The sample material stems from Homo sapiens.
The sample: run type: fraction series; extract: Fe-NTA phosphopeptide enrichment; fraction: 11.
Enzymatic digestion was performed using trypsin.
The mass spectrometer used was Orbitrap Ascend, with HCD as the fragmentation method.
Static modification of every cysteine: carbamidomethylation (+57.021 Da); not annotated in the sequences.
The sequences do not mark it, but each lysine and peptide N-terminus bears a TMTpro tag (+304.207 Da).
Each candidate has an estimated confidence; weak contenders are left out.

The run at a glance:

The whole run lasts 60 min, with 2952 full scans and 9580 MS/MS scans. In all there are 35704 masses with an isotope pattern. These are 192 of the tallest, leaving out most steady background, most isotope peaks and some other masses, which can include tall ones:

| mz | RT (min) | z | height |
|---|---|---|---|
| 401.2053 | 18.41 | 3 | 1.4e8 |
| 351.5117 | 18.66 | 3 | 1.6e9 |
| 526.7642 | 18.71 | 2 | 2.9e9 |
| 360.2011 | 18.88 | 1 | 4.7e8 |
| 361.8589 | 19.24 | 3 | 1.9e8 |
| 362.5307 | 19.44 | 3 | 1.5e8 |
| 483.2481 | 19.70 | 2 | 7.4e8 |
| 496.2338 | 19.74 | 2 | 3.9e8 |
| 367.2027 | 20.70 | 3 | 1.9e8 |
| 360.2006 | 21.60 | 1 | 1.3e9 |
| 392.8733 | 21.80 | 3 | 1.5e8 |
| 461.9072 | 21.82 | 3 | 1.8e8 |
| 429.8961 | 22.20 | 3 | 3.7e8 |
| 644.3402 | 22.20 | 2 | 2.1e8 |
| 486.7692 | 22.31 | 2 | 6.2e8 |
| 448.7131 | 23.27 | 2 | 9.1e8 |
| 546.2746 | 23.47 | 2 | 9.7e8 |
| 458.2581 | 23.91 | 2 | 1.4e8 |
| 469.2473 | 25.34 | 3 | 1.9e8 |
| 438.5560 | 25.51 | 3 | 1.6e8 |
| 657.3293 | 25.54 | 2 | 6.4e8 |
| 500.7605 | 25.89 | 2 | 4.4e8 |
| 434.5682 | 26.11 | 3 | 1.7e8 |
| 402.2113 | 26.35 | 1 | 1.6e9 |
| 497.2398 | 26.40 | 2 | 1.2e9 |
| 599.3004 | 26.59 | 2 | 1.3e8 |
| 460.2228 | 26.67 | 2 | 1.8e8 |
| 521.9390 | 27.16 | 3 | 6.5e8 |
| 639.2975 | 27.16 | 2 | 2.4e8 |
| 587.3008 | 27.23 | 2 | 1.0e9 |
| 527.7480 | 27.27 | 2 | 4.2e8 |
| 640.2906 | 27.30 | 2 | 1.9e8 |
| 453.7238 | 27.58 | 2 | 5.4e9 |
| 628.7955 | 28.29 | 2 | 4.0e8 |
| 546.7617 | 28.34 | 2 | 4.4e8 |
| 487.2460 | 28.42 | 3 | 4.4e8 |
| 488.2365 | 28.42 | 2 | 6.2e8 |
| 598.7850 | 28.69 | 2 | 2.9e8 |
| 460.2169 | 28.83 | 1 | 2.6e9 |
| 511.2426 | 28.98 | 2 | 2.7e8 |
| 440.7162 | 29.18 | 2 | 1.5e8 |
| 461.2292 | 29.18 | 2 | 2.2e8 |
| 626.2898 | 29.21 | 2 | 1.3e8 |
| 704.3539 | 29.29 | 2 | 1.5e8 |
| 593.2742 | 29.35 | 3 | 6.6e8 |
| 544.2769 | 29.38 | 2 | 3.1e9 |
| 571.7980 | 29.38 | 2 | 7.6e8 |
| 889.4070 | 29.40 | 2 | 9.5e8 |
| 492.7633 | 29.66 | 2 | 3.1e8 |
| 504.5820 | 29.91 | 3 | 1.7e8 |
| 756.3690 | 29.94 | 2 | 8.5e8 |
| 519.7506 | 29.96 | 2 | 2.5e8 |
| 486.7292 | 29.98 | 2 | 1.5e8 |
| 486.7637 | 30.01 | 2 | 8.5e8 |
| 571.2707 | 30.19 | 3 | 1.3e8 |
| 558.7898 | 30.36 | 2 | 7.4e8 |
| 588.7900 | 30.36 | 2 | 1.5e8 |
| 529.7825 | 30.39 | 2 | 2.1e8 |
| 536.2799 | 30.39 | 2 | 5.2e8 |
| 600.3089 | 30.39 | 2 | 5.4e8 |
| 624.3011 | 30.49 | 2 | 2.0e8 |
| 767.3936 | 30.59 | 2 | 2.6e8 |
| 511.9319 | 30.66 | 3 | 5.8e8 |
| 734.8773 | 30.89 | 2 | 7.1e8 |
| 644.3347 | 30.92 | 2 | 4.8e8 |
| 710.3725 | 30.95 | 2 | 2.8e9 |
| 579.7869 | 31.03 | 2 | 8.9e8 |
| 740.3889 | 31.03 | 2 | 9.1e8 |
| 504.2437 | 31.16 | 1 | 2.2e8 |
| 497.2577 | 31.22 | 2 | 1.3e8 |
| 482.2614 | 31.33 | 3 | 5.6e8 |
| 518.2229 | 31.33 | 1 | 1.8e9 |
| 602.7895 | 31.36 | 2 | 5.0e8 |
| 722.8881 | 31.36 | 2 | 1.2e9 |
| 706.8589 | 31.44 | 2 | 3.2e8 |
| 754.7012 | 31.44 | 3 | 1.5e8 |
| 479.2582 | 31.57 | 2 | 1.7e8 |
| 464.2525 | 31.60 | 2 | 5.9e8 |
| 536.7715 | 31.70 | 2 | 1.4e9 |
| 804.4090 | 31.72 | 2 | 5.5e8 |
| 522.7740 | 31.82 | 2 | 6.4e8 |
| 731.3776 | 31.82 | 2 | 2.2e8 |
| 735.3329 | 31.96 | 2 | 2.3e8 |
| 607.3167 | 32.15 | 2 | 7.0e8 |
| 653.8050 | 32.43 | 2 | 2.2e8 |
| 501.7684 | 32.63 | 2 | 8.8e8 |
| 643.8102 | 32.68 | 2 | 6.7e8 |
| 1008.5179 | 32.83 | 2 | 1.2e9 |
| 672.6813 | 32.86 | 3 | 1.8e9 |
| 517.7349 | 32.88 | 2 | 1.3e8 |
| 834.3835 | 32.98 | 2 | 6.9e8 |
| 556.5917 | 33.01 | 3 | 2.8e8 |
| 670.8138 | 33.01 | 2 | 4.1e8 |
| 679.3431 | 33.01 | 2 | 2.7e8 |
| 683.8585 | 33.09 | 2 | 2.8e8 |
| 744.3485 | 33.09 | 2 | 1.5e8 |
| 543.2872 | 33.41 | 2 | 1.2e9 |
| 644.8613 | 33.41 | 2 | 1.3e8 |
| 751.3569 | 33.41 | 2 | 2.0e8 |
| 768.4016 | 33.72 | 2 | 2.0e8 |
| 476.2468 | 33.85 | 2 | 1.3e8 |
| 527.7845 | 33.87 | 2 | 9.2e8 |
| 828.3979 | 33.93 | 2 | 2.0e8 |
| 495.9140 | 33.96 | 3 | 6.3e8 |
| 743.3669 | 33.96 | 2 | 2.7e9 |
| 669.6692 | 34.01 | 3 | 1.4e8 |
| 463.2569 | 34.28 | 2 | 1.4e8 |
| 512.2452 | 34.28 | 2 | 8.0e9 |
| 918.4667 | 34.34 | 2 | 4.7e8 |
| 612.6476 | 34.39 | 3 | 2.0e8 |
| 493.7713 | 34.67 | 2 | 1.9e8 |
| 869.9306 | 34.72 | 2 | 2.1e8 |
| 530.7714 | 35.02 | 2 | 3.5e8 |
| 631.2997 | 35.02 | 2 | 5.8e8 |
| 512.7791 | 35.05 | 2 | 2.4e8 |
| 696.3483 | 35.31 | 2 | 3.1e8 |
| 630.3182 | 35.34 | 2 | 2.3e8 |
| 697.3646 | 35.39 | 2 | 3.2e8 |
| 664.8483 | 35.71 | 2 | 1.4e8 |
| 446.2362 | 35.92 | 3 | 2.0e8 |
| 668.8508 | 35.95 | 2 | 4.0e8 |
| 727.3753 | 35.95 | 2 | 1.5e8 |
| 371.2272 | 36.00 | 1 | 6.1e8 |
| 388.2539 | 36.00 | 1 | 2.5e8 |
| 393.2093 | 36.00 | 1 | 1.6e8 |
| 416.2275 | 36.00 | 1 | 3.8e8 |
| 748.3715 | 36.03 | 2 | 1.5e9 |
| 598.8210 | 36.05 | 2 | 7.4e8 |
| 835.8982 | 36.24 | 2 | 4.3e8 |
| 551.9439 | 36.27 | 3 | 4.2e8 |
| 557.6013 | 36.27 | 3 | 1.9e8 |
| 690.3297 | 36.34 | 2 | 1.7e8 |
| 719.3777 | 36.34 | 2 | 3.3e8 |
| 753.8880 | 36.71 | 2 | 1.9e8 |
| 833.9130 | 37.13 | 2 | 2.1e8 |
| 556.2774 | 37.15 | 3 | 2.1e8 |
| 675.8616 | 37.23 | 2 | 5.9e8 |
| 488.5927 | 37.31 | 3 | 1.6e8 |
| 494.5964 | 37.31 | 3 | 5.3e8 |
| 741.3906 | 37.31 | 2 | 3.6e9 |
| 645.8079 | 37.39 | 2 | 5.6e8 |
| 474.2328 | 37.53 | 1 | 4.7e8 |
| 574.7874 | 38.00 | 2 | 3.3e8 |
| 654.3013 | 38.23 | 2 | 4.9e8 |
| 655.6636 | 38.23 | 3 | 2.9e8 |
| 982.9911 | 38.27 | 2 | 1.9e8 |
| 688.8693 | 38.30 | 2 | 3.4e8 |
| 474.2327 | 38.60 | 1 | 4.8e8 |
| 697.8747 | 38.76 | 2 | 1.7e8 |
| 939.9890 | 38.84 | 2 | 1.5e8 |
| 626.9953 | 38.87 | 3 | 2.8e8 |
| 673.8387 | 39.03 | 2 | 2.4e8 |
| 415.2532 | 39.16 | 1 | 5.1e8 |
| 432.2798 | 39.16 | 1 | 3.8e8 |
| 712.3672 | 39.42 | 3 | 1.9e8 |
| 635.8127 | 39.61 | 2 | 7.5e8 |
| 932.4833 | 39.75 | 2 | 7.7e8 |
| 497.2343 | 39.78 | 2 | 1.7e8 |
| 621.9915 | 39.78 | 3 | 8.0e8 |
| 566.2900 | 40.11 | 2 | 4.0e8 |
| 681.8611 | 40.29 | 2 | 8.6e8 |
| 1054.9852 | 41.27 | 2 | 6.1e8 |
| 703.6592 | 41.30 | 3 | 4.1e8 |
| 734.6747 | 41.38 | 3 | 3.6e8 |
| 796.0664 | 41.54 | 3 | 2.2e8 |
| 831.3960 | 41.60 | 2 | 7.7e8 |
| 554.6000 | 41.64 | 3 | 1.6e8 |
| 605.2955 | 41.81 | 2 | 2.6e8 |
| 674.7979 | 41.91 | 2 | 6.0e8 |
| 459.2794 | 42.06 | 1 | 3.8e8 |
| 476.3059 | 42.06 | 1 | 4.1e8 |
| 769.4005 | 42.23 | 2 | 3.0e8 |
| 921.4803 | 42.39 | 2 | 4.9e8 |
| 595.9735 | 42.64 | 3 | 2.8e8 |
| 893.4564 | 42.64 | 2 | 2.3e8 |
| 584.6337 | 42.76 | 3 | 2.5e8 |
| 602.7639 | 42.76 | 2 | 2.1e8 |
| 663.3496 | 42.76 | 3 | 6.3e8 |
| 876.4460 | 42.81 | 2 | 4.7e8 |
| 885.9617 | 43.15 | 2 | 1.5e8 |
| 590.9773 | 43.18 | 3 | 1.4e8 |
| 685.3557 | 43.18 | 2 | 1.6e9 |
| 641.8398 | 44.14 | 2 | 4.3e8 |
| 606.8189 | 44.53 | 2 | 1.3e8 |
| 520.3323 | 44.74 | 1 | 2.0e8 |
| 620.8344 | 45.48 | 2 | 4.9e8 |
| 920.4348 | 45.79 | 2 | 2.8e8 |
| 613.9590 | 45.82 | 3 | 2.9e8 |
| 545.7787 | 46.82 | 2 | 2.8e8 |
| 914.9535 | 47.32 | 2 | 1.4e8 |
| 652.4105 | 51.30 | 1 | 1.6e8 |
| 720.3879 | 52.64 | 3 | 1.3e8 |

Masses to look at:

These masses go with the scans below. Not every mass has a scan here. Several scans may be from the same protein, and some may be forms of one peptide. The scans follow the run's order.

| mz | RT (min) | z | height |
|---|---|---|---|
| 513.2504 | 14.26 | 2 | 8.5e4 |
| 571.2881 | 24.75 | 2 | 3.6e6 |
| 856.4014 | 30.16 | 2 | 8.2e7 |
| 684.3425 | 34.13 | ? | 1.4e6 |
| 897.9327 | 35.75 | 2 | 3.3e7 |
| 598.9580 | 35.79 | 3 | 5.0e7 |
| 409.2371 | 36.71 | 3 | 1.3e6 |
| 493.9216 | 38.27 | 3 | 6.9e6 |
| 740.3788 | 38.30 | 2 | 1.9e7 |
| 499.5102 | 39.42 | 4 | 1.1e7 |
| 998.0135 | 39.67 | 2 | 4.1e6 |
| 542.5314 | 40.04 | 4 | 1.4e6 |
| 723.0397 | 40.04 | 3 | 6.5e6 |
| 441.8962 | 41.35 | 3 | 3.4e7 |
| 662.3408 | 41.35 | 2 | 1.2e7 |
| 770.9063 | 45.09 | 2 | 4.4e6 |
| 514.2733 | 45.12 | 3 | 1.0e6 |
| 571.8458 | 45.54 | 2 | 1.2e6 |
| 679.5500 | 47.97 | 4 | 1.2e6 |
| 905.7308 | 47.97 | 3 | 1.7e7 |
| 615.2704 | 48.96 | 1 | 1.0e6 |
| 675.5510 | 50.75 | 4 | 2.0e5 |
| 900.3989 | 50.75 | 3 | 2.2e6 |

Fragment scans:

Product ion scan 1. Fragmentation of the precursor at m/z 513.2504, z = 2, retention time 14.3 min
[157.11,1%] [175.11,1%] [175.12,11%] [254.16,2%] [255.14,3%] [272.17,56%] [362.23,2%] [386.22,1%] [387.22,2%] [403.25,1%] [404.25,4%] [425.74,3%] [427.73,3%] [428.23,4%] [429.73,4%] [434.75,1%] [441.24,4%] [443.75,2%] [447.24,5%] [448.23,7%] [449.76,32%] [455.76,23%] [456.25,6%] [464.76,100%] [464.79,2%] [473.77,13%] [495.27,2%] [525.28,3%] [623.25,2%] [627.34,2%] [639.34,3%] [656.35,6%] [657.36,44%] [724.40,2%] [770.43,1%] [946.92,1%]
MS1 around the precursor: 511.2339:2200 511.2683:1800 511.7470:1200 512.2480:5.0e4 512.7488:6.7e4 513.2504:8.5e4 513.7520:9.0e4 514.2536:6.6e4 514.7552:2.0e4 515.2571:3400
Leading candidate: unassigned

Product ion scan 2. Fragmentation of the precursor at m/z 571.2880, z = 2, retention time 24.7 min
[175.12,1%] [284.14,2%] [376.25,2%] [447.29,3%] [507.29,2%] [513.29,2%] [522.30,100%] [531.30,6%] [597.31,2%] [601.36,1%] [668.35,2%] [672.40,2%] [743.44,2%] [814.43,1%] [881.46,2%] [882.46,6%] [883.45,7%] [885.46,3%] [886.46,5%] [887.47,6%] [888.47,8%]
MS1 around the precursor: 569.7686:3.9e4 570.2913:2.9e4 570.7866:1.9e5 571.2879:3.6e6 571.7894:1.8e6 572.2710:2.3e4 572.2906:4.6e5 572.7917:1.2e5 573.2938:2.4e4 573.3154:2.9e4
Leading candidate: AAPGAAGS(+79.97)R [0.99]
From: Histone H1.10 (H1-10, Q92522)
Assigned peaks: 522.30: precursor-H3PO4 2+; 447.29: b2; 597.31: y7-H3PO4; 376.25: b1; 743.44: b6; 672.40: b5; 668.35: y8-H3PO4; 175.12: y1; 601.36: b4

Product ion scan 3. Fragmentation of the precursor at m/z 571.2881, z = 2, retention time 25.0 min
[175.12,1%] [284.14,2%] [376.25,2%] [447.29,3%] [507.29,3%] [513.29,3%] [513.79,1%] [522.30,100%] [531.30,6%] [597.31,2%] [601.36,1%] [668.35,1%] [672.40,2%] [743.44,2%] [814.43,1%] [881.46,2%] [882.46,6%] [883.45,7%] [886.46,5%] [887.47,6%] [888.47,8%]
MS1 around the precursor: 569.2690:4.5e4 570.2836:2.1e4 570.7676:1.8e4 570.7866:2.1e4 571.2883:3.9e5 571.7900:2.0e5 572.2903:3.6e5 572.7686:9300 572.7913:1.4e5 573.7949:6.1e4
The same precursor as scan 2 and at about the same time. The peaks in common include scan 2's b1, b2, b4, b5, b6 and y1.
Leading candidate: AAPGAAGS(+79.97)R [0.99]
From: Histone H1.10 (H1-10, Q92522)
Assigned peaks: 522.30: precursor-H3PO4 2+; 447.29: b2; 376.25: b1; 597.31: y7-H3PO4; 672.40: b5; 743.44: b6; 175.12: y1; 668.35: y8-H3PO4; 601.36: b4

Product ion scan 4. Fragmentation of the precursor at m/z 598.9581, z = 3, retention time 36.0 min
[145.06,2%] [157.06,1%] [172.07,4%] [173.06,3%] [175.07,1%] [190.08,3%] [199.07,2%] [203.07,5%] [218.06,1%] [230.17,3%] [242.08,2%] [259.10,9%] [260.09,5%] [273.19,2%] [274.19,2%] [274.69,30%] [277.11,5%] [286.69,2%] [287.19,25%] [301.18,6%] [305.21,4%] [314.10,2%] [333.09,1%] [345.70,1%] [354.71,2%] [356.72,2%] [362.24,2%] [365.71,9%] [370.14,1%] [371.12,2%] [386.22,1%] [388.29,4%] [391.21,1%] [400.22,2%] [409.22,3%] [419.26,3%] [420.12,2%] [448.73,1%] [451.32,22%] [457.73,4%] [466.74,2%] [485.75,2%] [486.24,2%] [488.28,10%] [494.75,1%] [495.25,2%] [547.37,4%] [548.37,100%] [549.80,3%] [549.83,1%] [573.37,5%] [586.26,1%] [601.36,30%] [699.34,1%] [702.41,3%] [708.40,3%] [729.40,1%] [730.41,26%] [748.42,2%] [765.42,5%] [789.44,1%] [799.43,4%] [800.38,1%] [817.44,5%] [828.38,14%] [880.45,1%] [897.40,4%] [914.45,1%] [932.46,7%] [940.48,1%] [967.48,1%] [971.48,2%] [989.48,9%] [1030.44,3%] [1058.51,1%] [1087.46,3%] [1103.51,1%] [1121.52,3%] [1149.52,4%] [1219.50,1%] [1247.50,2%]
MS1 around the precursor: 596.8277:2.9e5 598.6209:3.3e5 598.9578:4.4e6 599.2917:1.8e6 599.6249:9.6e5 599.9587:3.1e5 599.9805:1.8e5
Leading candidate: GGS(+79.97)LESDGCPK [0.99]
From: Methyl-CpG-binding protein 2 (MECP2, P51608)
Assigned peaks: 548.37: y2; 601.36: b4-H3PO4; 274.69: y2 2+; 730.41: b5-H3PO4; 451.32: y1; 828.38: b5; 488.28: b3-H3PO4; 989.48: b8-H3PO4; 932.46: b7-H3PO4; 260.09: internal-SDG; 203.07: internal-SD; 765.42: y4; 817.44: b6-H3PO4; 897.40: b6-H2O; 1149.52: b9-H3PO4; 305.21: intact tag; 419.26: b2; 1030.44: b7; 1087.46: b8; 173.06: internal-DG; 708.40: y3; 354.71: y3 2+; 362.24: b1; 242.08: internal-SDG-H2O; 1247.50: b9; 420.12: internal-SDGC; 145.06: internal-DG-CO; 218.06: internal-GC; 175.07: internal-SD-CO; 880.45: y5; 333.09: internal-DGC; 699.34: b4; 586.26: b3; 1219.50: a9; 967.48: y6

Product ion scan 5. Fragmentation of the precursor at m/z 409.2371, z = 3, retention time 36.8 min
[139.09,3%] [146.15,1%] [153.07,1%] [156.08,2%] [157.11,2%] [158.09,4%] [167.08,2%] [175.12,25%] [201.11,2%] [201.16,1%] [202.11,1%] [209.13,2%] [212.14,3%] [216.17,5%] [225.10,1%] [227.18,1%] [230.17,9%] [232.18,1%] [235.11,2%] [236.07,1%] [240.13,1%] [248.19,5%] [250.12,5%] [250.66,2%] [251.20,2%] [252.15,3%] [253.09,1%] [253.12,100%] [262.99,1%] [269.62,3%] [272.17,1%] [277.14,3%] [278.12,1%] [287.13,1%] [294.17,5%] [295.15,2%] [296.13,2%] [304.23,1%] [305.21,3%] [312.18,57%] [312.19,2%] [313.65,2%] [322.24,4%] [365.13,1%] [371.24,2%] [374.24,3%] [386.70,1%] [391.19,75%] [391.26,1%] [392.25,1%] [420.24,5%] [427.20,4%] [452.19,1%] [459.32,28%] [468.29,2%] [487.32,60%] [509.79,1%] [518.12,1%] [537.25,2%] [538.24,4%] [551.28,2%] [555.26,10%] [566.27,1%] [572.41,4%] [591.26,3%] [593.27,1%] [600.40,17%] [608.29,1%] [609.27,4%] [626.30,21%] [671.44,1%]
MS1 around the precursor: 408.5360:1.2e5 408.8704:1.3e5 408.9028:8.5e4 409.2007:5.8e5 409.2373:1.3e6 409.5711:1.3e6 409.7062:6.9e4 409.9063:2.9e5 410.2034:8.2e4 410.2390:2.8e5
Leading candidate: S(-18.01)LIAQDHR [0.80]
From: Rho guanine nucleotide exchange factor 10 (ARHGEF10, O15013), if the peptide is right
Assigned peaks: 487.32: b2; 312.18: y2; 459.32: a2; 175.12: y1; 626.30: y5; 600.40: b3; 555.26: y4; 294.17: y2-H2O; 158.09: y1-NH3; 427.20: y3; 609.27: y5-NH3; 572.41: a3; 538.24: y4-NH3; 305.21: intact tag; 269.62: y4-NH3 2+; 374.24: b1; 313.65: y5 2+; 157.11: y1-H2O; 295.15: y2-NH3; 537.25: y4-H2O; 253.09: internal-DH; 608.29: y5-H2O; 671.44: b4; 225.10: internal-DH-CO; 452.19: internal-AQDH

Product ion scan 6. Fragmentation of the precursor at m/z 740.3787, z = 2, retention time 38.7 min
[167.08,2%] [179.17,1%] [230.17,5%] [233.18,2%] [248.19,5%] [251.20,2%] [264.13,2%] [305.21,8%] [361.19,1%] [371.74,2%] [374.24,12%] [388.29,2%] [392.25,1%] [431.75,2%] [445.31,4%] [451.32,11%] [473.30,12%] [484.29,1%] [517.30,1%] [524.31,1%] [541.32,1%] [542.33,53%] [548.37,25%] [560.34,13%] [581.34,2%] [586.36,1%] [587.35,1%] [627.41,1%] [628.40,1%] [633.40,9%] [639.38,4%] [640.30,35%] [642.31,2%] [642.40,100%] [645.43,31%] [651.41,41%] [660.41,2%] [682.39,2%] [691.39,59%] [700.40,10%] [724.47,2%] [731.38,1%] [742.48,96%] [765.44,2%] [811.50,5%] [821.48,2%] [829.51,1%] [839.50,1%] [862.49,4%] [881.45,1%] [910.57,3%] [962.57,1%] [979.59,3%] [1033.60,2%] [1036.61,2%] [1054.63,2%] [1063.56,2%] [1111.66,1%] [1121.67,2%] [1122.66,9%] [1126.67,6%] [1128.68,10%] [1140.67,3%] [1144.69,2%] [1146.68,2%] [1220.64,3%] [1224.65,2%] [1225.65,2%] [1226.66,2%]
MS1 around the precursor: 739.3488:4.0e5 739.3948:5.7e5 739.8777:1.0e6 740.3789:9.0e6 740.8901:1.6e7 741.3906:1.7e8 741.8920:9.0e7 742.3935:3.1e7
Leading candidate: S(+79.97)VS(+79.97)PPPK [0.99]
From: Serine/arginine-rich splicing factor 6 (SRSF6, Q13247)
Assigned peaks: 742.48: y4; 691.39: precursor-H3PO4 2+; 640.30: b3-H3PO4; 645.43: y3; 548.37: y2; 473.30: b2-H3PO4; 451.32: y1; 305.21: intact tag; 811.50: y5-H3PO4; 910.57: y6-H3PO4; 724.47: y4-H2O; 371.74: y4 2+; 627.41: y3-H2O; 731.38: precursor-H2O 2+; 628.40: y3-NH3

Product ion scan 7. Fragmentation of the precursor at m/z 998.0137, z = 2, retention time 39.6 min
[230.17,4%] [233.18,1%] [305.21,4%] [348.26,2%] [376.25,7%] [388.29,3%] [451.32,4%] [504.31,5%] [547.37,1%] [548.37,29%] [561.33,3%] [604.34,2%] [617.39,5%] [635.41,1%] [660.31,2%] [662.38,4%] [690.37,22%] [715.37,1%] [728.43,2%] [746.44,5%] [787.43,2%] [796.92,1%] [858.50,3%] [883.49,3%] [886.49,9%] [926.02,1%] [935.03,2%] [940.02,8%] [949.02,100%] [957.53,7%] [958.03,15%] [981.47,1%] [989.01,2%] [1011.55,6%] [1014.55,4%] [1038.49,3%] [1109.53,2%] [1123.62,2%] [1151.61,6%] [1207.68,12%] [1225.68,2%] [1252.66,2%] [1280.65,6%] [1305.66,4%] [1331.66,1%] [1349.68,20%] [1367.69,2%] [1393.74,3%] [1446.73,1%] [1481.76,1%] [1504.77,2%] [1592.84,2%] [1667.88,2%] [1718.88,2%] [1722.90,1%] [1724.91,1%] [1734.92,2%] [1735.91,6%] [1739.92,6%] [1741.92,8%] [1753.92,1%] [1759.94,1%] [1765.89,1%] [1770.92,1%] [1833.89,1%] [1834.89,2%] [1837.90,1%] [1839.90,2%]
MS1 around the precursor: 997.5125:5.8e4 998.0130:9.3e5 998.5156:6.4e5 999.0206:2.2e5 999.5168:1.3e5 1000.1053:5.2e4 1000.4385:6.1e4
Leading candidate: AQGEPVAGHES(+79.97)PK [0.99]
From: Protein transport protein Sec31A (SEC31A, O94979)
Assigned peaks: 949.02: precursor-H3PO4 2+; 548.37: y2; 690.37: b4; 1349.68: b11-H3PO4; 1207.68: y9-H3PO4; 886.49: b6; 957.53: b7; 376.25: b1; 1151.61: b9; 1280.65: b10; 1011.55: y7-H3PO4; 504.31: b2; 746.44: y4-H3PO4; 617.39: y3-H3PO4; 1014.55: b8; 662.38: a4; 1305.66: y9; 305.21: intact tag; 451.32: y1; 883.49: y5-H3PO4; 561.33: b3; 1038.49: y6; 1393.74: y11-H3PO4; 858.50: a6; 989.01: precursor-H2O 2+; 787.43: b5; 1109.53: y7; 1123.62: a9; 348.26: a1; 1252.66: a10; 604.34: y9-H3PO4 2+; 1446.73: b12-H3PO4; 981.47: y5; 715.37: y3

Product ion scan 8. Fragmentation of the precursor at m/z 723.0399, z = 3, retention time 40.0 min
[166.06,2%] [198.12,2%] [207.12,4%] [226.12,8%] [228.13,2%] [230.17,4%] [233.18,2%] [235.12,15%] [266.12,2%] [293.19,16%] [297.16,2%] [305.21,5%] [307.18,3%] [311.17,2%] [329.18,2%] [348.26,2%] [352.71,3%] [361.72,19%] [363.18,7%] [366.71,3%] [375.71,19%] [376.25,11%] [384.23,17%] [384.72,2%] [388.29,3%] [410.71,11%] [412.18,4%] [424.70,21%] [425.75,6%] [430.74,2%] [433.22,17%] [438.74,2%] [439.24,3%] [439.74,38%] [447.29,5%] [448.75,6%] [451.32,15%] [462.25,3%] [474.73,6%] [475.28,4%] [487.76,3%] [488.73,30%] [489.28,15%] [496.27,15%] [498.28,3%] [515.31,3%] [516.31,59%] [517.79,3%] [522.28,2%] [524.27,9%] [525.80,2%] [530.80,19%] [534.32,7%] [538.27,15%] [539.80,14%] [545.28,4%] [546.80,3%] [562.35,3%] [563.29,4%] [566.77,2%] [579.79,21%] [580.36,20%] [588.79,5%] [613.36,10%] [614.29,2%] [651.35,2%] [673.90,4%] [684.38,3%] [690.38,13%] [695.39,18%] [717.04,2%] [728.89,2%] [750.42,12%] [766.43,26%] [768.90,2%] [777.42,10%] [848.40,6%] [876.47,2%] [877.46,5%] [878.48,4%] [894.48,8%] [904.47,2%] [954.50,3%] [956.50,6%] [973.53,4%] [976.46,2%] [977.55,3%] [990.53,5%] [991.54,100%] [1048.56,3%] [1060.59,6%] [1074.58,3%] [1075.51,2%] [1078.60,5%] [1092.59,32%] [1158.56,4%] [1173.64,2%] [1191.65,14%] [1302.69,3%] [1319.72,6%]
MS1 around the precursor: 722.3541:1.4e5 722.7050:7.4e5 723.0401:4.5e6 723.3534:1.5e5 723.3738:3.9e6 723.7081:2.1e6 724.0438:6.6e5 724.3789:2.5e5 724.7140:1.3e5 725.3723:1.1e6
Leading candidate: AAS(+79.97)PHQVTPQADEK [0.99]
From: Histone-lysine N-methyltransferase, H3 lysine-36 specific (NSD1, Q96L73)
Assigned peaks: 991.54: y6; 516.31: b3-H3PO4; 439.74: b6-H3PO4 2+; 1092.59: y7; 488.73: b6 2+; 766.43: y4; 424.70: b5 2+; 579.79: b8-H2O 2+; 580.36: y2; 375.71: b5-H3PO4 2+; 695.39: y3; 496.27: y6 2+; 451.32: y1; 538.27: b7 2+; 489.28: b7-H3PO4 2+; 235.12: internal-PH; 539.80: b8-H3PO4 2+; 1191.65: y8; 690.38: precursor-H3PO4 3+; 750.42: b5-H3PO4; 376.25: b1; 613.36: b4-H3PO4; 777.42: y11 2+; 226.12: internal-PQ; 894.48: y5; 363.18: internal-PHQ; 1319.72: y9; 848.40: b5; 447.29: b2; 588.79: b8 2+; 305.21: intact tag; 1078.60: b8-H3PO4; 877.46: y5-NH3; 1158.56: b8-H2O; 973.53: y6-H2O; 878.48: b6-H3PO4; 207.12: internal-PH-CO; 412.18: internal-PQAD; 563.29: internal-PHQVT; 977.55: b7-H3PO4; 546.80: y7 2+; 462.25: internal-PHQV; 1074.58: y7-H2O; 562.35: y2-H2O; 487.76: y6-NH3 2+; 1302.69: y9-NH3; 297.16: internal-PQA; 311.17: internal-QVT-H2O; 768.90: y11-NH3 2+; 266.12: internal-HQ; 614.29: b3; 976.46: b6; 329.18: internal-QVT; 651.35: y9-H2O 2+; 728.89: y10 2+; 717.04: precursor-H2O 3+; 1173.64: y8-H2O; 348.26: a1; 228.13: internal-QV; 876.47: y5-H2O; 198.12: internal-PQ-CO; 438.74: y5-H2O 2+

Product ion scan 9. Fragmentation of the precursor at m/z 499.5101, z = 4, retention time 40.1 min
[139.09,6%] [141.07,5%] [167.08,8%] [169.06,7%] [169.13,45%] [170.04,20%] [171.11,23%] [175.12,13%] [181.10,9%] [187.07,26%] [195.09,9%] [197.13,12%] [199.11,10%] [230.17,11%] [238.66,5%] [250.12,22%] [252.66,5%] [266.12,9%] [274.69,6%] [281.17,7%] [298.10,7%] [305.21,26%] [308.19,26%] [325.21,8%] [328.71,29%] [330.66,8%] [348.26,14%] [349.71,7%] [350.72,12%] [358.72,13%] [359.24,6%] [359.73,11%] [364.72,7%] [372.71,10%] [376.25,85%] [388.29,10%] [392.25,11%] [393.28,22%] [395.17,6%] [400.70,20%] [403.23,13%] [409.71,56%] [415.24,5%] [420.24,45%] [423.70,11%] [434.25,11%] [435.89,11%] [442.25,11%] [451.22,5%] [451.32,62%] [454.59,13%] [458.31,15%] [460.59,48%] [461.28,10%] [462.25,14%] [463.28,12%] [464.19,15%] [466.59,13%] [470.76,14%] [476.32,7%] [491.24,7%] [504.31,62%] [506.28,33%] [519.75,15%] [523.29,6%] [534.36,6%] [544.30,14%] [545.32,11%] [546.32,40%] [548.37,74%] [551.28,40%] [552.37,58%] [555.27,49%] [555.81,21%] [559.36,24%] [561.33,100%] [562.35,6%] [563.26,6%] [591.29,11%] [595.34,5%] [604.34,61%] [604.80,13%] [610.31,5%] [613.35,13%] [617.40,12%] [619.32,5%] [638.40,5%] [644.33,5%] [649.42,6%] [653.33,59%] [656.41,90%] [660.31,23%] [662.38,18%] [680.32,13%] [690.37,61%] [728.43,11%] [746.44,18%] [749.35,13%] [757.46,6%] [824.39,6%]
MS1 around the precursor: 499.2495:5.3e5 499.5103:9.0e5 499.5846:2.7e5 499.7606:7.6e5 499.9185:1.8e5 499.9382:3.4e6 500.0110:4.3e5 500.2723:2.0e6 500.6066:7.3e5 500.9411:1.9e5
The same neutral mass as scan 7, in a different charge state. Shared peaks include scan 7's b1, b2, b3, b4, y1 and y2.
Leading candidate: AQGEPVAGHES(+79.97)PK [0.99]
From: Protein transport protein Sec31A (SEC31A, O94979)
Assigned peaks: 561.33: b3; 376.25: b1; 548.37: y2; 504.31: b2; 451.32: y1; 690.37: b4; 604.34: y9-H3PO4 2+; 653.33: y9 2+; 555.27: y7 2+; 169.13: internal-PV-CO; 506.28: y7-H3PO4 2+; 187.07: internal-GE; 305.21: intact tag; 171.11: internal-VA; 555.81: y8-H3PO4 2+; 746.44: y4-H3PO4; 662.38: a4; 519.75: y6 2+; 462.25: internal-PVAGH; 544.30: b3-NH3; 348.26: a1; 470.76: y6-H3PO4 2+; 604.80: y8 2+; 617.40: y3-H3PO4; 197.13: internal-PV; 442.25: y5-H3PO4 2+; 435.89: y9 3+; 591.29: internal-PVAGHE; 266.12: internal-AGH; 195.09: internal-GH; 491.24: y5 2+; 169.06: internal-GE-H2O; 476.32: a2; 395.17: internal-AGHE; 274.69: y2 2+; 644.33: y9-H2O 2+

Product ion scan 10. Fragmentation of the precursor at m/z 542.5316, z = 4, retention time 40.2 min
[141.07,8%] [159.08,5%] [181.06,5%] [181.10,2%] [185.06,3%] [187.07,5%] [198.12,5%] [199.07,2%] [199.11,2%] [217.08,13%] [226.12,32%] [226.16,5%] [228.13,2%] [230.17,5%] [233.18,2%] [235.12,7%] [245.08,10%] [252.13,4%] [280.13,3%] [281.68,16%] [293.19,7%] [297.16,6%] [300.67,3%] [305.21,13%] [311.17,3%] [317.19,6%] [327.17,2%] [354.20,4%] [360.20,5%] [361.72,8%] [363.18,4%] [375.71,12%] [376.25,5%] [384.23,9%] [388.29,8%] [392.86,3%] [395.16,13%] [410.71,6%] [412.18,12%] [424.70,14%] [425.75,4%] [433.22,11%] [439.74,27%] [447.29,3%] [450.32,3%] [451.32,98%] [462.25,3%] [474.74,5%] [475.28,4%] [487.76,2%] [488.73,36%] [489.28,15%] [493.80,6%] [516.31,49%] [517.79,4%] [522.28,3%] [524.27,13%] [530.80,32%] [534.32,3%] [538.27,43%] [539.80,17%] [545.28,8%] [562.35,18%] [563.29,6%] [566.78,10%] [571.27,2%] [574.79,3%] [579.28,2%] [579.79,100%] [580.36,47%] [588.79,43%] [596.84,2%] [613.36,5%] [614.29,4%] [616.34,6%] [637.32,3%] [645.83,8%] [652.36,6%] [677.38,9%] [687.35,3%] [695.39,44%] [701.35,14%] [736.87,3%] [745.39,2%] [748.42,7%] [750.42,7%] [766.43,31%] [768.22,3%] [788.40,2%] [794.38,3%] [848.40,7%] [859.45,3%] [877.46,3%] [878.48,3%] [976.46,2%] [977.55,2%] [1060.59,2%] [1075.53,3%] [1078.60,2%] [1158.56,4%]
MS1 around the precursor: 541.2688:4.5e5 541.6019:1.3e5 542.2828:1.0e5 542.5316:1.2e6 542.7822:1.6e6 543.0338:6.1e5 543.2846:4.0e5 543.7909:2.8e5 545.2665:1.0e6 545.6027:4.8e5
The same neutral mass as scan 8, in a different charge state and at about the same time. Shared peaks include that scan's b6, b6 2+, b7 2+, b8 2+, y1, y2, y3 and y4.
Leading candidate: AAS(+79.97)PHQVTPQADEK [0.99]
From: Histone-lysine N-methyltransferase, H3 lysine-36 specific (NSD1, Q96L73)
Assigned peaks: 579.79: b8-H2O 2+; 451.32: y1; 516.31: b3-H3PO4; 580.36: y2; 695.39: y3; 538.27: b7 2+; 588.79: b8 2+; 488.73: b6 2+; 226.12: internal-PQ; 766.43: y4; 439.74: b6-H3PO4 2+; 562.35: y2-H2O; 539.80: b8-H3PO4 2+; 281.68: y2-H2O 2+; 489.28: b7-H3PO4 2+; 701.35: b10 2+; 424.70: b5 2+; 305.21: intact tag; 217.08: internal-DE-CO; 412.18: internal-PQAD; 375.71: b5-H3PO4 2+; 245.08: internal-DE; 677.38: y3-H2O; 235.12: internal-PH; 750.42: b5-H3PO4; 748.42: y4-H2O; 848.40: b5; 652.36: b10-H3PO4 2+; 563.29: internal-PHQVT; 297.16: internal-PQA; 187.07: internal-AD; 613.36: b4-H3PO4; 159.08: internal-AD-CO; 376.25: b1; 226.16: y1 2+; 198.12: internal-PQ-CO; 614.29: b3; 363.18: internal-PHQ; 1158.56: b8-H2O; 447.29: b2; 462.25: internal-PHQV; 1075.53: b7; 637.32: b9 2+; 794.38: b12 2+; 878.48: b6-H3PO4; 736.87: b11 2+; 877.46: y5-NH3; 181.10: internal-TP-H2O; 745.39: b12-H3PO4 2+; 977.55: b7-H3PO4; 327.17: internal-TPQ; 976.46: b6; 487.76: y6-NH3 2+; 199.11: internal-TP; 1078.60: b8-H3PO4; 228.13: internal-QV

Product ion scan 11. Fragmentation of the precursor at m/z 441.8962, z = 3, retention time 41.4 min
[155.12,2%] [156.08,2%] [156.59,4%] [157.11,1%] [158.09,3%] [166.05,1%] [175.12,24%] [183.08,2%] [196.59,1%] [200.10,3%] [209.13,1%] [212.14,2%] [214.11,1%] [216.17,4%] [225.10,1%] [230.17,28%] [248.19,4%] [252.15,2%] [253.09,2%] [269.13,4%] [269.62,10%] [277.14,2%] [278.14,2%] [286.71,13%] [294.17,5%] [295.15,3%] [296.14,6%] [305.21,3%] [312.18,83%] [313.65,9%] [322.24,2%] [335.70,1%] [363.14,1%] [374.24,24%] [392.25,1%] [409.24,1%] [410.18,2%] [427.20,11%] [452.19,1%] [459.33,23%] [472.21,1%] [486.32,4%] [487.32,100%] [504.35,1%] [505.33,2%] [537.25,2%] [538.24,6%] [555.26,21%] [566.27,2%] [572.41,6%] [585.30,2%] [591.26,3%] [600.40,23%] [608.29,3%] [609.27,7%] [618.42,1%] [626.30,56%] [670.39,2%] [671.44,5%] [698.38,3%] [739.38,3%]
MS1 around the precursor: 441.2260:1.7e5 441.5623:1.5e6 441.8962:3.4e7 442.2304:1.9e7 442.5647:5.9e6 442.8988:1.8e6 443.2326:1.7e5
Leading candidate: S(+79.97)LIAQDHR [0.99]
From: Rho guanine nucleotide exchange factor 10 (ARHGEF10, O15013)
Assigned peaks: 487.32: b2-H3PO4; 312.18: y2; 626.30: y5; 175.12: y1; 600.40: b3-H3PO4; 555.26: y4; 427.20: y3; 269.62: y4-NH3 2+; 313.65: y5 2+; 609.27: y5-NH3; 538.24: y4-NH3; 671.44: b4-H3PO4; 294.17: y2-H2O; 269.13: y4-H2O 2+; 156.59: y2 2+; 698.38: b3; 739.38: y6; 305.21: intact tag; 295.15: y2-NH3; 608.29: y5-H2O; 158.09: y1-NH3; 200.10: internal-AQ; 537.25: y4-H2O; 253.09: internal-DH; 278.14: y4 2+; 670.39: a3; 585.30: b2; 410.18: y3-NH3; 157.11: y1-H2O; 452.19: internal-AQDH; 409.24: precursor-H3PO4 3+; 214.11: y3 2+; 225.10: internal-DH-CO; 472.21: b1

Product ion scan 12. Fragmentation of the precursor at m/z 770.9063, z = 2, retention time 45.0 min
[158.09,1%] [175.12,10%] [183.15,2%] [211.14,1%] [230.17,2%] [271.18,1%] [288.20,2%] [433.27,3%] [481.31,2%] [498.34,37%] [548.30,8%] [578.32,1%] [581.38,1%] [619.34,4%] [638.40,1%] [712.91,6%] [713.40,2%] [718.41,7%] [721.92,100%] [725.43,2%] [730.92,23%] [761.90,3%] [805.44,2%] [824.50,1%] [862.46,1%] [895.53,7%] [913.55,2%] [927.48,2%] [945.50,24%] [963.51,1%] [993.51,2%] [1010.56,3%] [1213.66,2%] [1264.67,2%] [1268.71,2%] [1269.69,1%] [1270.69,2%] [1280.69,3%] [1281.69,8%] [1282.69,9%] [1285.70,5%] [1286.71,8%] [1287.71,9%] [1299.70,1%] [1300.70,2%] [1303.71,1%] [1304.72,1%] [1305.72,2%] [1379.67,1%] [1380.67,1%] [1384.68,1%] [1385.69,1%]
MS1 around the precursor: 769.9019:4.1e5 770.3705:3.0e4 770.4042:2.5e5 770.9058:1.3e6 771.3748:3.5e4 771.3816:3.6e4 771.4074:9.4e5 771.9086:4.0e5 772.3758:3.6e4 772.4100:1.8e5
Leading candidate: QDAVSGT(+79.97)PLLR [0.99]
From: Piezo-type mechanosensitive ion channel component 1 (PIEZO1, Q92508)
Assigned peaks: 721.92: precursor-H3PO4 2+; 498.34: y4; 945.50: b7-H3PO4; 175.12: y1; 548.30: b2; 895.53: y9-H3PO4; 718.41: b4; 619.34: b3; 1010.56: y10-H3PO4; 433.27: b1; 761.90: precursor-H2O 2+; 288.20: y2; 993.51: y9; 805.44: b5; 481.31: y4-NH3; 1268.71: b10-H3PO4; 725.43: y7-H3PO4; 183.15: internal-PL-CO; 271.18: y2-NH3; 862.46: b6; 638.40: y6-H3PO4; 824.50: y8-H3PO4; 211.14: internal-PL; 581.38: y5-H3PO4; 158.09: y1-NH3

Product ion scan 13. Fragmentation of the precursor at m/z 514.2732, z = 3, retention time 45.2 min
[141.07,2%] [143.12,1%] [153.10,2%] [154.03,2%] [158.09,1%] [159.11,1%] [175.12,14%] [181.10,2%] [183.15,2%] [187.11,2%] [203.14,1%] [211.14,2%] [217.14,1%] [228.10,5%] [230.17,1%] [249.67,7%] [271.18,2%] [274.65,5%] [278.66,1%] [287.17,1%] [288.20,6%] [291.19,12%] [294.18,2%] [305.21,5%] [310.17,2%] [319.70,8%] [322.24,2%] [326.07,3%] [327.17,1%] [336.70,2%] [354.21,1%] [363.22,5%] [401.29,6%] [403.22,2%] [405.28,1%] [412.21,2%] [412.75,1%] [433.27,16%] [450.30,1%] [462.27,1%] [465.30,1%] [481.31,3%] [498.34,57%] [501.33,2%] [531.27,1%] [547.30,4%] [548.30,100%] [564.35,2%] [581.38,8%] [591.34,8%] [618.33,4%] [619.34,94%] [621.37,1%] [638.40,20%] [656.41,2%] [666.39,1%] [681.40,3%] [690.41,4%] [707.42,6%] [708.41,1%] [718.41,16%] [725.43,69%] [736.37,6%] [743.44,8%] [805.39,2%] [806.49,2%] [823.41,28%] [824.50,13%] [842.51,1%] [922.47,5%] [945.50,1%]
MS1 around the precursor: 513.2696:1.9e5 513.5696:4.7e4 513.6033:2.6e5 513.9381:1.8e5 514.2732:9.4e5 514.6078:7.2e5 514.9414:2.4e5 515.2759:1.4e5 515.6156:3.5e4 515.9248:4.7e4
The same neutral mass as scan 12, at another charge and at about the same time. Recurring here: scan 12's b1, b2, b3, b4, y1, y2 and y4.
Leading candidate: QDAVSGT(+79.97)PLLR [0.99]
From: Piezo-type mechanosensitive ion channel component 1 (PIEZO1, Q92508)
Assigned peaks: 548.30: b2; 619.34: b3; 725.43: y7-H3PO4; 498.34: y4; 823.41: y7; 638.40: y6-H3PO4; 433.27: b1; 718.41: b4; 175.12: y1; 824.50: y8-H3PO4; 291.19: y5-H3PO4 2+; 319.70: y6-H3PO4 2+; 581.38: y5-H3PO4; 591.34: a3; 249.67: y4 2+; 401.29: y3; 736.37: y6; 288.20: y2; 305.21: intact tag; 922.47: y8; 363.22: y7-H3PO4 2+; 690.41: a4; 481.31: y4-NH3; 326.07: internal-SGT(+79.97); 183.15: internal-PL-CO; 187.11: internal-VS; 271.18: y2-NH3; 412.21: y7 2+; 211.14: internal-PL; 945.50: b7-H3PO4; 159.11: internal-VS-CO; 412.75: y8-H3PO4 2+; 158.09: y1-NH3; 405.28: a1; 531.27: b2-NH3

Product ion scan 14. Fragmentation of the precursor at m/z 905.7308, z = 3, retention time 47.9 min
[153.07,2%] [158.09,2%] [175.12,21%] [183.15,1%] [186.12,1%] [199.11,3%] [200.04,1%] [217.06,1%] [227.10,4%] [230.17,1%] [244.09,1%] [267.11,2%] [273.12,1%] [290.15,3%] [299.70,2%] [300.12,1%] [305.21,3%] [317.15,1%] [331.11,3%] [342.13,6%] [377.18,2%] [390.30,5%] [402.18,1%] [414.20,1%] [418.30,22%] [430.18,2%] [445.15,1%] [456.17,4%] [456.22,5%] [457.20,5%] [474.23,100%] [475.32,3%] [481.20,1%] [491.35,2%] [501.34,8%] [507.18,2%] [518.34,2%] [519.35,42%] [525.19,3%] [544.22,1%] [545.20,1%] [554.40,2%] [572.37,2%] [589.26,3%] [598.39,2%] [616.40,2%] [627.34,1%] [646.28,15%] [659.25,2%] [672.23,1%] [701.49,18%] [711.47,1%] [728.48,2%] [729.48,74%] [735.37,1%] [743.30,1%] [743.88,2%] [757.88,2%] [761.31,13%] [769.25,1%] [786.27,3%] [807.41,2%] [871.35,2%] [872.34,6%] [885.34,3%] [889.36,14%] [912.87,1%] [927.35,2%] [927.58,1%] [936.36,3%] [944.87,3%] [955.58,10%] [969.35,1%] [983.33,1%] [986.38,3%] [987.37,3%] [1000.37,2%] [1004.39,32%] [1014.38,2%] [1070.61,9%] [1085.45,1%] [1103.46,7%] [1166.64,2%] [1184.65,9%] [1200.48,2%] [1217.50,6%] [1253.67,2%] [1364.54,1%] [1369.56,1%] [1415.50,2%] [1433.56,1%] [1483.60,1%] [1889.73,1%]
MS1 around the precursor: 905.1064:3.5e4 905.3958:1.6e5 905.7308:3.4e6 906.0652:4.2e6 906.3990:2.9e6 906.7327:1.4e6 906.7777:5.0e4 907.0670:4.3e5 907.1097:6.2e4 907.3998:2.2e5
Leading candidate: LTPLPEDNS(+79.97)M(+15.99)NVDQDGDPSDR [0.99]
From: DNA-dependent protein kinase catalytic subunit (PRKDC, P78527)
Assigned peaks: 474.23: y4; 729.48: b4; 519.35: b2; 1004.39: y9; 418.30: b1; 175.12: y1; 701.49: a4; 646.28: y6; 889.36: y8; 761.31: y7; 955.58: b6; 1184.65: b8; 1070.61: b7; 501.34: b2-H2O; 1103.46: y10; 1217.50: y11; 342.13: internal-PED; 872.34: y8-NH3; 390.30: a1; 456.22: y4-H2O; 457.20: y4-NH3; 227.10: internal-PE; 456.17: internal-PEDN; 305.21: intact tag; 199.11: internal-TP; 290.15: y2; 986.38: y9-H2O; 944.87: y17-H3PO4 2+; 589.26: y5; 987.37: y9-NH3; 871.35: y8-H2O; 377.18: y3; 598.39: b3-H2O; 1253.67: b9-H3PO4; 616.40: b3; 158.09: y1-NH3; 1200.48: y11-NH3; 491.35: a2; 1166.64: b8-H2O; 927.58: a6; 244.09: internal-DQ; 273.12: y2-NH3; 711.47: b4-H2O; 1433.56: y13-H3PO4; 743.30: y7-H2O; 300.12: internal-DPS; 1364.54: y12; 1085.45: y10-H2O

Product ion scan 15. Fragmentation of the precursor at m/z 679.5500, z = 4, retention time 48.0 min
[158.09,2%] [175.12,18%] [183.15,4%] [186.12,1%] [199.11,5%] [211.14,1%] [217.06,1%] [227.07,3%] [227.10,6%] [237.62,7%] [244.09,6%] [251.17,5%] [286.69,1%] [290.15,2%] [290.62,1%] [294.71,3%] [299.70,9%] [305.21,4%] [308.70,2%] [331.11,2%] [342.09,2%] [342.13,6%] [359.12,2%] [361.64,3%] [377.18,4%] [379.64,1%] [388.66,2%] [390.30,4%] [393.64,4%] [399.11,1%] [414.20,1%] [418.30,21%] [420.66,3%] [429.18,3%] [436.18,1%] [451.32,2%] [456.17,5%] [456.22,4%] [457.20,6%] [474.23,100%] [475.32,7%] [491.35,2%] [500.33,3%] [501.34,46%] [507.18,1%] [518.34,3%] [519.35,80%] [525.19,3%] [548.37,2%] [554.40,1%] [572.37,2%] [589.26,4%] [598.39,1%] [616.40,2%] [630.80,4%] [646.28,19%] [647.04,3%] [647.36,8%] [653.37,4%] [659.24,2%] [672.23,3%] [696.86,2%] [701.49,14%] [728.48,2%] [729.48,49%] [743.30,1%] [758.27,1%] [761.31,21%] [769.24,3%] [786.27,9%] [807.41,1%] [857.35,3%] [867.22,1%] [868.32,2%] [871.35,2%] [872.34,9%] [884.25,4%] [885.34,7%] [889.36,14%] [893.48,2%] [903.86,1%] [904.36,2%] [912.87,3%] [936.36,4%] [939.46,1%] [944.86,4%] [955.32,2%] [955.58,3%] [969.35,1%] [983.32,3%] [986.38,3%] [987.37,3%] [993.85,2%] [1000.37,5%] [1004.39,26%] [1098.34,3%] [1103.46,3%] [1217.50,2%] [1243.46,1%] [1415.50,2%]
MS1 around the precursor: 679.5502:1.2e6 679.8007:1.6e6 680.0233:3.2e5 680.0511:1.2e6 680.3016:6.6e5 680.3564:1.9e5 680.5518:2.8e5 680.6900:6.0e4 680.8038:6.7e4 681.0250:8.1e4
The same neutral mass as scan 14, in a different charge state and at about the same time. Recurring here: scan 14's y4, y5, y6, y7, y8, y9, y10 and y11.
Leading candidate: LTPLPEDNS(+79.97)M(+15.99)NVDQDGDPSDR [0.99]
From: DNA-dependent protein kinase catalytic subunit (PRKDC, P78527)
Assigned peaks: 474.23: y4; 519.35: b2; 729.48: b4; 501.34: b2-H2O; 1004.39: y9; 418.30: b1; 761.31: y7; 646.28: y6; 175.12: y1; 701.49: a4; 889.36: y8; 872.34: y8-NH3; 237.62: y4 2+; 457.20: y4-NH3; 342.13: internal-PED; 227.10: internal-PE; 244.09: internal-DQ; 199.11: internal-TP; 456.17: internal-PEDN; 305.21: intact tag; 183.15: internal-PL-CO; 944.86: y17-H3PO4 2+; 377.18: y3; 390.30: a1; 456.22: y4-H2O; 589.26: y5; 986.38: y9-H2O; 1103.46: y10; 955.58: b6; 987.37: y9-NH3; 871.35: y8-H2O; 1217.50: y11; 491.35: a2; 359.12: internal-EDN; 616.40: b3; 158.09: y1-NH3; 290.15: y2; 993.85: y17 2+; 743.30: y7-H2O; 598.39: b3-H2O; 211.14: internal-PL; 436.18: y8-H2O 2+

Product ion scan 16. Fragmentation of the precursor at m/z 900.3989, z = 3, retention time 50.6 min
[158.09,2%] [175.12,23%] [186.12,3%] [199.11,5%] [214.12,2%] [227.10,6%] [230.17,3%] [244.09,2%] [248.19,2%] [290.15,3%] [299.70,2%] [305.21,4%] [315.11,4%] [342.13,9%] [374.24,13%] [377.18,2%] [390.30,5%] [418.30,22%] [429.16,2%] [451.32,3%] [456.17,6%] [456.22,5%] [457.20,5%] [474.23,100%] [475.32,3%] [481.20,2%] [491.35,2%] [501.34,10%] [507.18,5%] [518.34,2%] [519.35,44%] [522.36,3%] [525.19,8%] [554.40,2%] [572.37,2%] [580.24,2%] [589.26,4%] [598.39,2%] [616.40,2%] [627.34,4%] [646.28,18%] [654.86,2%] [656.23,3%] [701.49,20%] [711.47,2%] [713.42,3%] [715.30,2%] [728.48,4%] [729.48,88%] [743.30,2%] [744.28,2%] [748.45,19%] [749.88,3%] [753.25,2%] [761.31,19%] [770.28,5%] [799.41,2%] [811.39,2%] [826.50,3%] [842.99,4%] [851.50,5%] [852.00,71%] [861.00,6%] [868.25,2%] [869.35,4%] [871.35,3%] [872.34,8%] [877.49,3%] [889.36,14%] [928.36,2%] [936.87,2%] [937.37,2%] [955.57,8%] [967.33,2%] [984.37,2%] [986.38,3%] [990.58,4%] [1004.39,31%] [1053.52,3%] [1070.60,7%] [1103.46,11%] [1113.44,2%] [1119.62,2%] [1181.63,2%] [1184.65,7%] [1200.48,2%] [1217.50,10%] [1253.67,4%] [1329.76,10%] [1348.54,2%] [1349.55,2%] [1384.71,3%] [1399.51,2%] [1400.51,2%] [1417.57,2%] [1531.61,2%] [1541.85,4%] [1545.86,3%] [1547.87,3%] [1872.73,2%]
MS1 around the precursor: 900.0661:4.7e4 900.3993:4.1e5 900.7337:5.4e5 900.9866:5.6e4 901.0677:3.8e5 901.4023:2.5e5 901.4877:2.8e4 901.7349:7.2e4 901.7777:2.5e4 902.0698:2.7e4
Compared with scan 14, this peptide measures about 16.00 Da lighter. The peaks in common include that scan's y4, y5, y6, y7, y8, y9, y10 and y11. Moved by the same mass: that scan's y12 to 1348.54.
Leading candidate: LTPLPEDNS(+79.97)MNVDQDGDPSDR [0.99]
From: DNA-dependent protein kinase catalytic subunit (PRKDC, P78527)
Assigned peaks: 474.23: y4; 729.48: b4; 519.35: b2; 1004.39: y9; 175.12: y1; 418.30: b1; 701.49: a4; 761.31: y7; 646.28: y6; 889.36: y8; 1103.46: y10; 1217.50: y11; 501.34: b2-H2O; 342.13: internal-PED; 955.57: b6; 872.34: y8-NH3; 1070.60: b7; 1184.65: b8; 456.17: internal-PEDN; 227.10: internal-PE; 390.30: a1; 457.20: y4-NH3; 199.11: internal-TP; 456.22: y4-H2O; 1253.67: b9-H3PO4; 305.21: intact tag; 589.26: y5; 290.15: y2; 986.38: y9-H2O; 186.12: internal-NV-CO; 1384.71: b10-H3PO4; 871.35: y8-H2O; 937.37: y17-H3PO4 2+ iso1; 616.40: b3; 1531.61: y14-H3PO4; 1200.48: y11-NH3; 598.39: b3-H2O; 1872.73: y17-H3PO4; 1417.57: y13-H3PO4; 377.18: y3; 711.47: b4-H2O; 244.09: internal-DQ; 936.87: y17-H3PO4 2+; 744.28: y7-NH3; 1349.55: y12 iso1; 1348.54: y12; 491.35: a2; 158.09: y1-NH3; 743.30: y7-H2O; 214.12: internal-NV

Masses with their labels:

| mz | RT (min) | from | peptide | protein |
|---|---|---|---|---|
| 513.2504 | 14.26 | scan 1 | unknown | - |
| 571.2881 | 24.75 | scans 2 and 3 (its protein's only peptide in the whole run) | AAPGAAGS(+79.97)R | H1-10 (rests on one peptide) |
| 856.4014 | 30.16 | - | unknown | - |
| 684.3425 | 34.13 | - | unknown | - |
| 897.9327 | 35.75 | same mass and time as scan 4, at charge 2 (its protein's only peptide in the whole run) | GGS(+79.97)LESDGCPK | MECP2 (rests on one peptide) |
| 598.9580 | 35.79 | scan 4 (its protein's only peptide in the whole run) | GGS(+79.97)LESDGCPK | MECP2 (rests on one peptide) |
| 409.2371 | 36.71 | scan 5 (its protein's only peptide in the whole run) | S(-18.01)LIAQDHR (uncertain) | ARHGEF10, if the peptide is right (rests on one peptide) |
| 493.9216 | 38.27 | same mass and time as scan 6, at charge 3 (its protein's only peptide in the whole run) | S(+79.97)VS(+79.97)PPPK | SRSF6 (rests on one peptide) |
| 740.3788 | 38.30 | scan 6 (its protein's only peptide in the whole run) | S(+79.97)VS(+79.97)PPPK | SRSF6 (rests on one peptide) |
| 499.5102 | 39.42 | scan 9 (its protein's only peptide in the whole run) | AQGEPVAGHES(+79.97)PK | SEC31A (rests on one peptide) |
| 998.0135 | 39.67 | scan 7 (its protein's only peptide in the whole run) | AQGEPVAGHES(+79.97)PK | SEC31A (rests on one peptide) |
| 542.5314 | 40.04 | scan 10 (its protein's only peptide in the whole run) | AAS(+79.97)PHQVTPQADEK | NSD1 (rests on one peptide) |
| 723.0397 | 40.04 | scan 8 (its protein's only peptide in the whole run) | AAS(+79.97)PHQVTPQADEK | NSD1 (rests on one peptide) |
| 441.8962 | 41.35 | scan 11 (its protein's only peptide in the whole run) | S(+79.97)LIAQDHR | ARHGEF10 (rests on one peptide) |
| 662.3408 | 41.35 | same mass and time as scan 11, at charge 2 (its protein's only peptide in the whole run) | S(+79.97)LIAQDHR | ARHGEF10 (rests on one peptide) |
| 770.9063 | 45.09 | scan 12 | QDAVSGT(+79.97)PLLR | PIEZO1 |
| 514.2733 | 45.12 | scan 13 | QDAVSGT(+79.97)PLLR | PIEZO1 |
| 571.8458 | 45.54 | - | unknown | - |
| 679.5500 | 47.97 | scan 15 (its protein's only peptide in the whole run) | LTPLPEDNS(+79.97)M(+15.99)NVDQDGDPSDR | PRKDC (rests on one peptide) |
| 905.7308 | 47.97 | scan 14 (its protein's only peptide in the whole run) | LTPLPEDNS(+79.97)M(+15.99)NVDQDGDPSDR | PRKDC (rests on one peptide) |
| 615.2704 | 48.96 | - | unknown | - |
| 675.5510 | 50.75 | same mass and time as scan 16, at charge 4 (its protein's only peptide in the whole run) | LTPLPEDNS(+79.97)MNVDQDGDPSDR | PRKDC (rests on one peptide) |
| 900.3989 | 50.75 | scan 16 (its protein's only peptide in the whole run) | LTPLPEDNS(+79.97)MNVDQDGDPSDR | PRKDC (rests on one peptide) |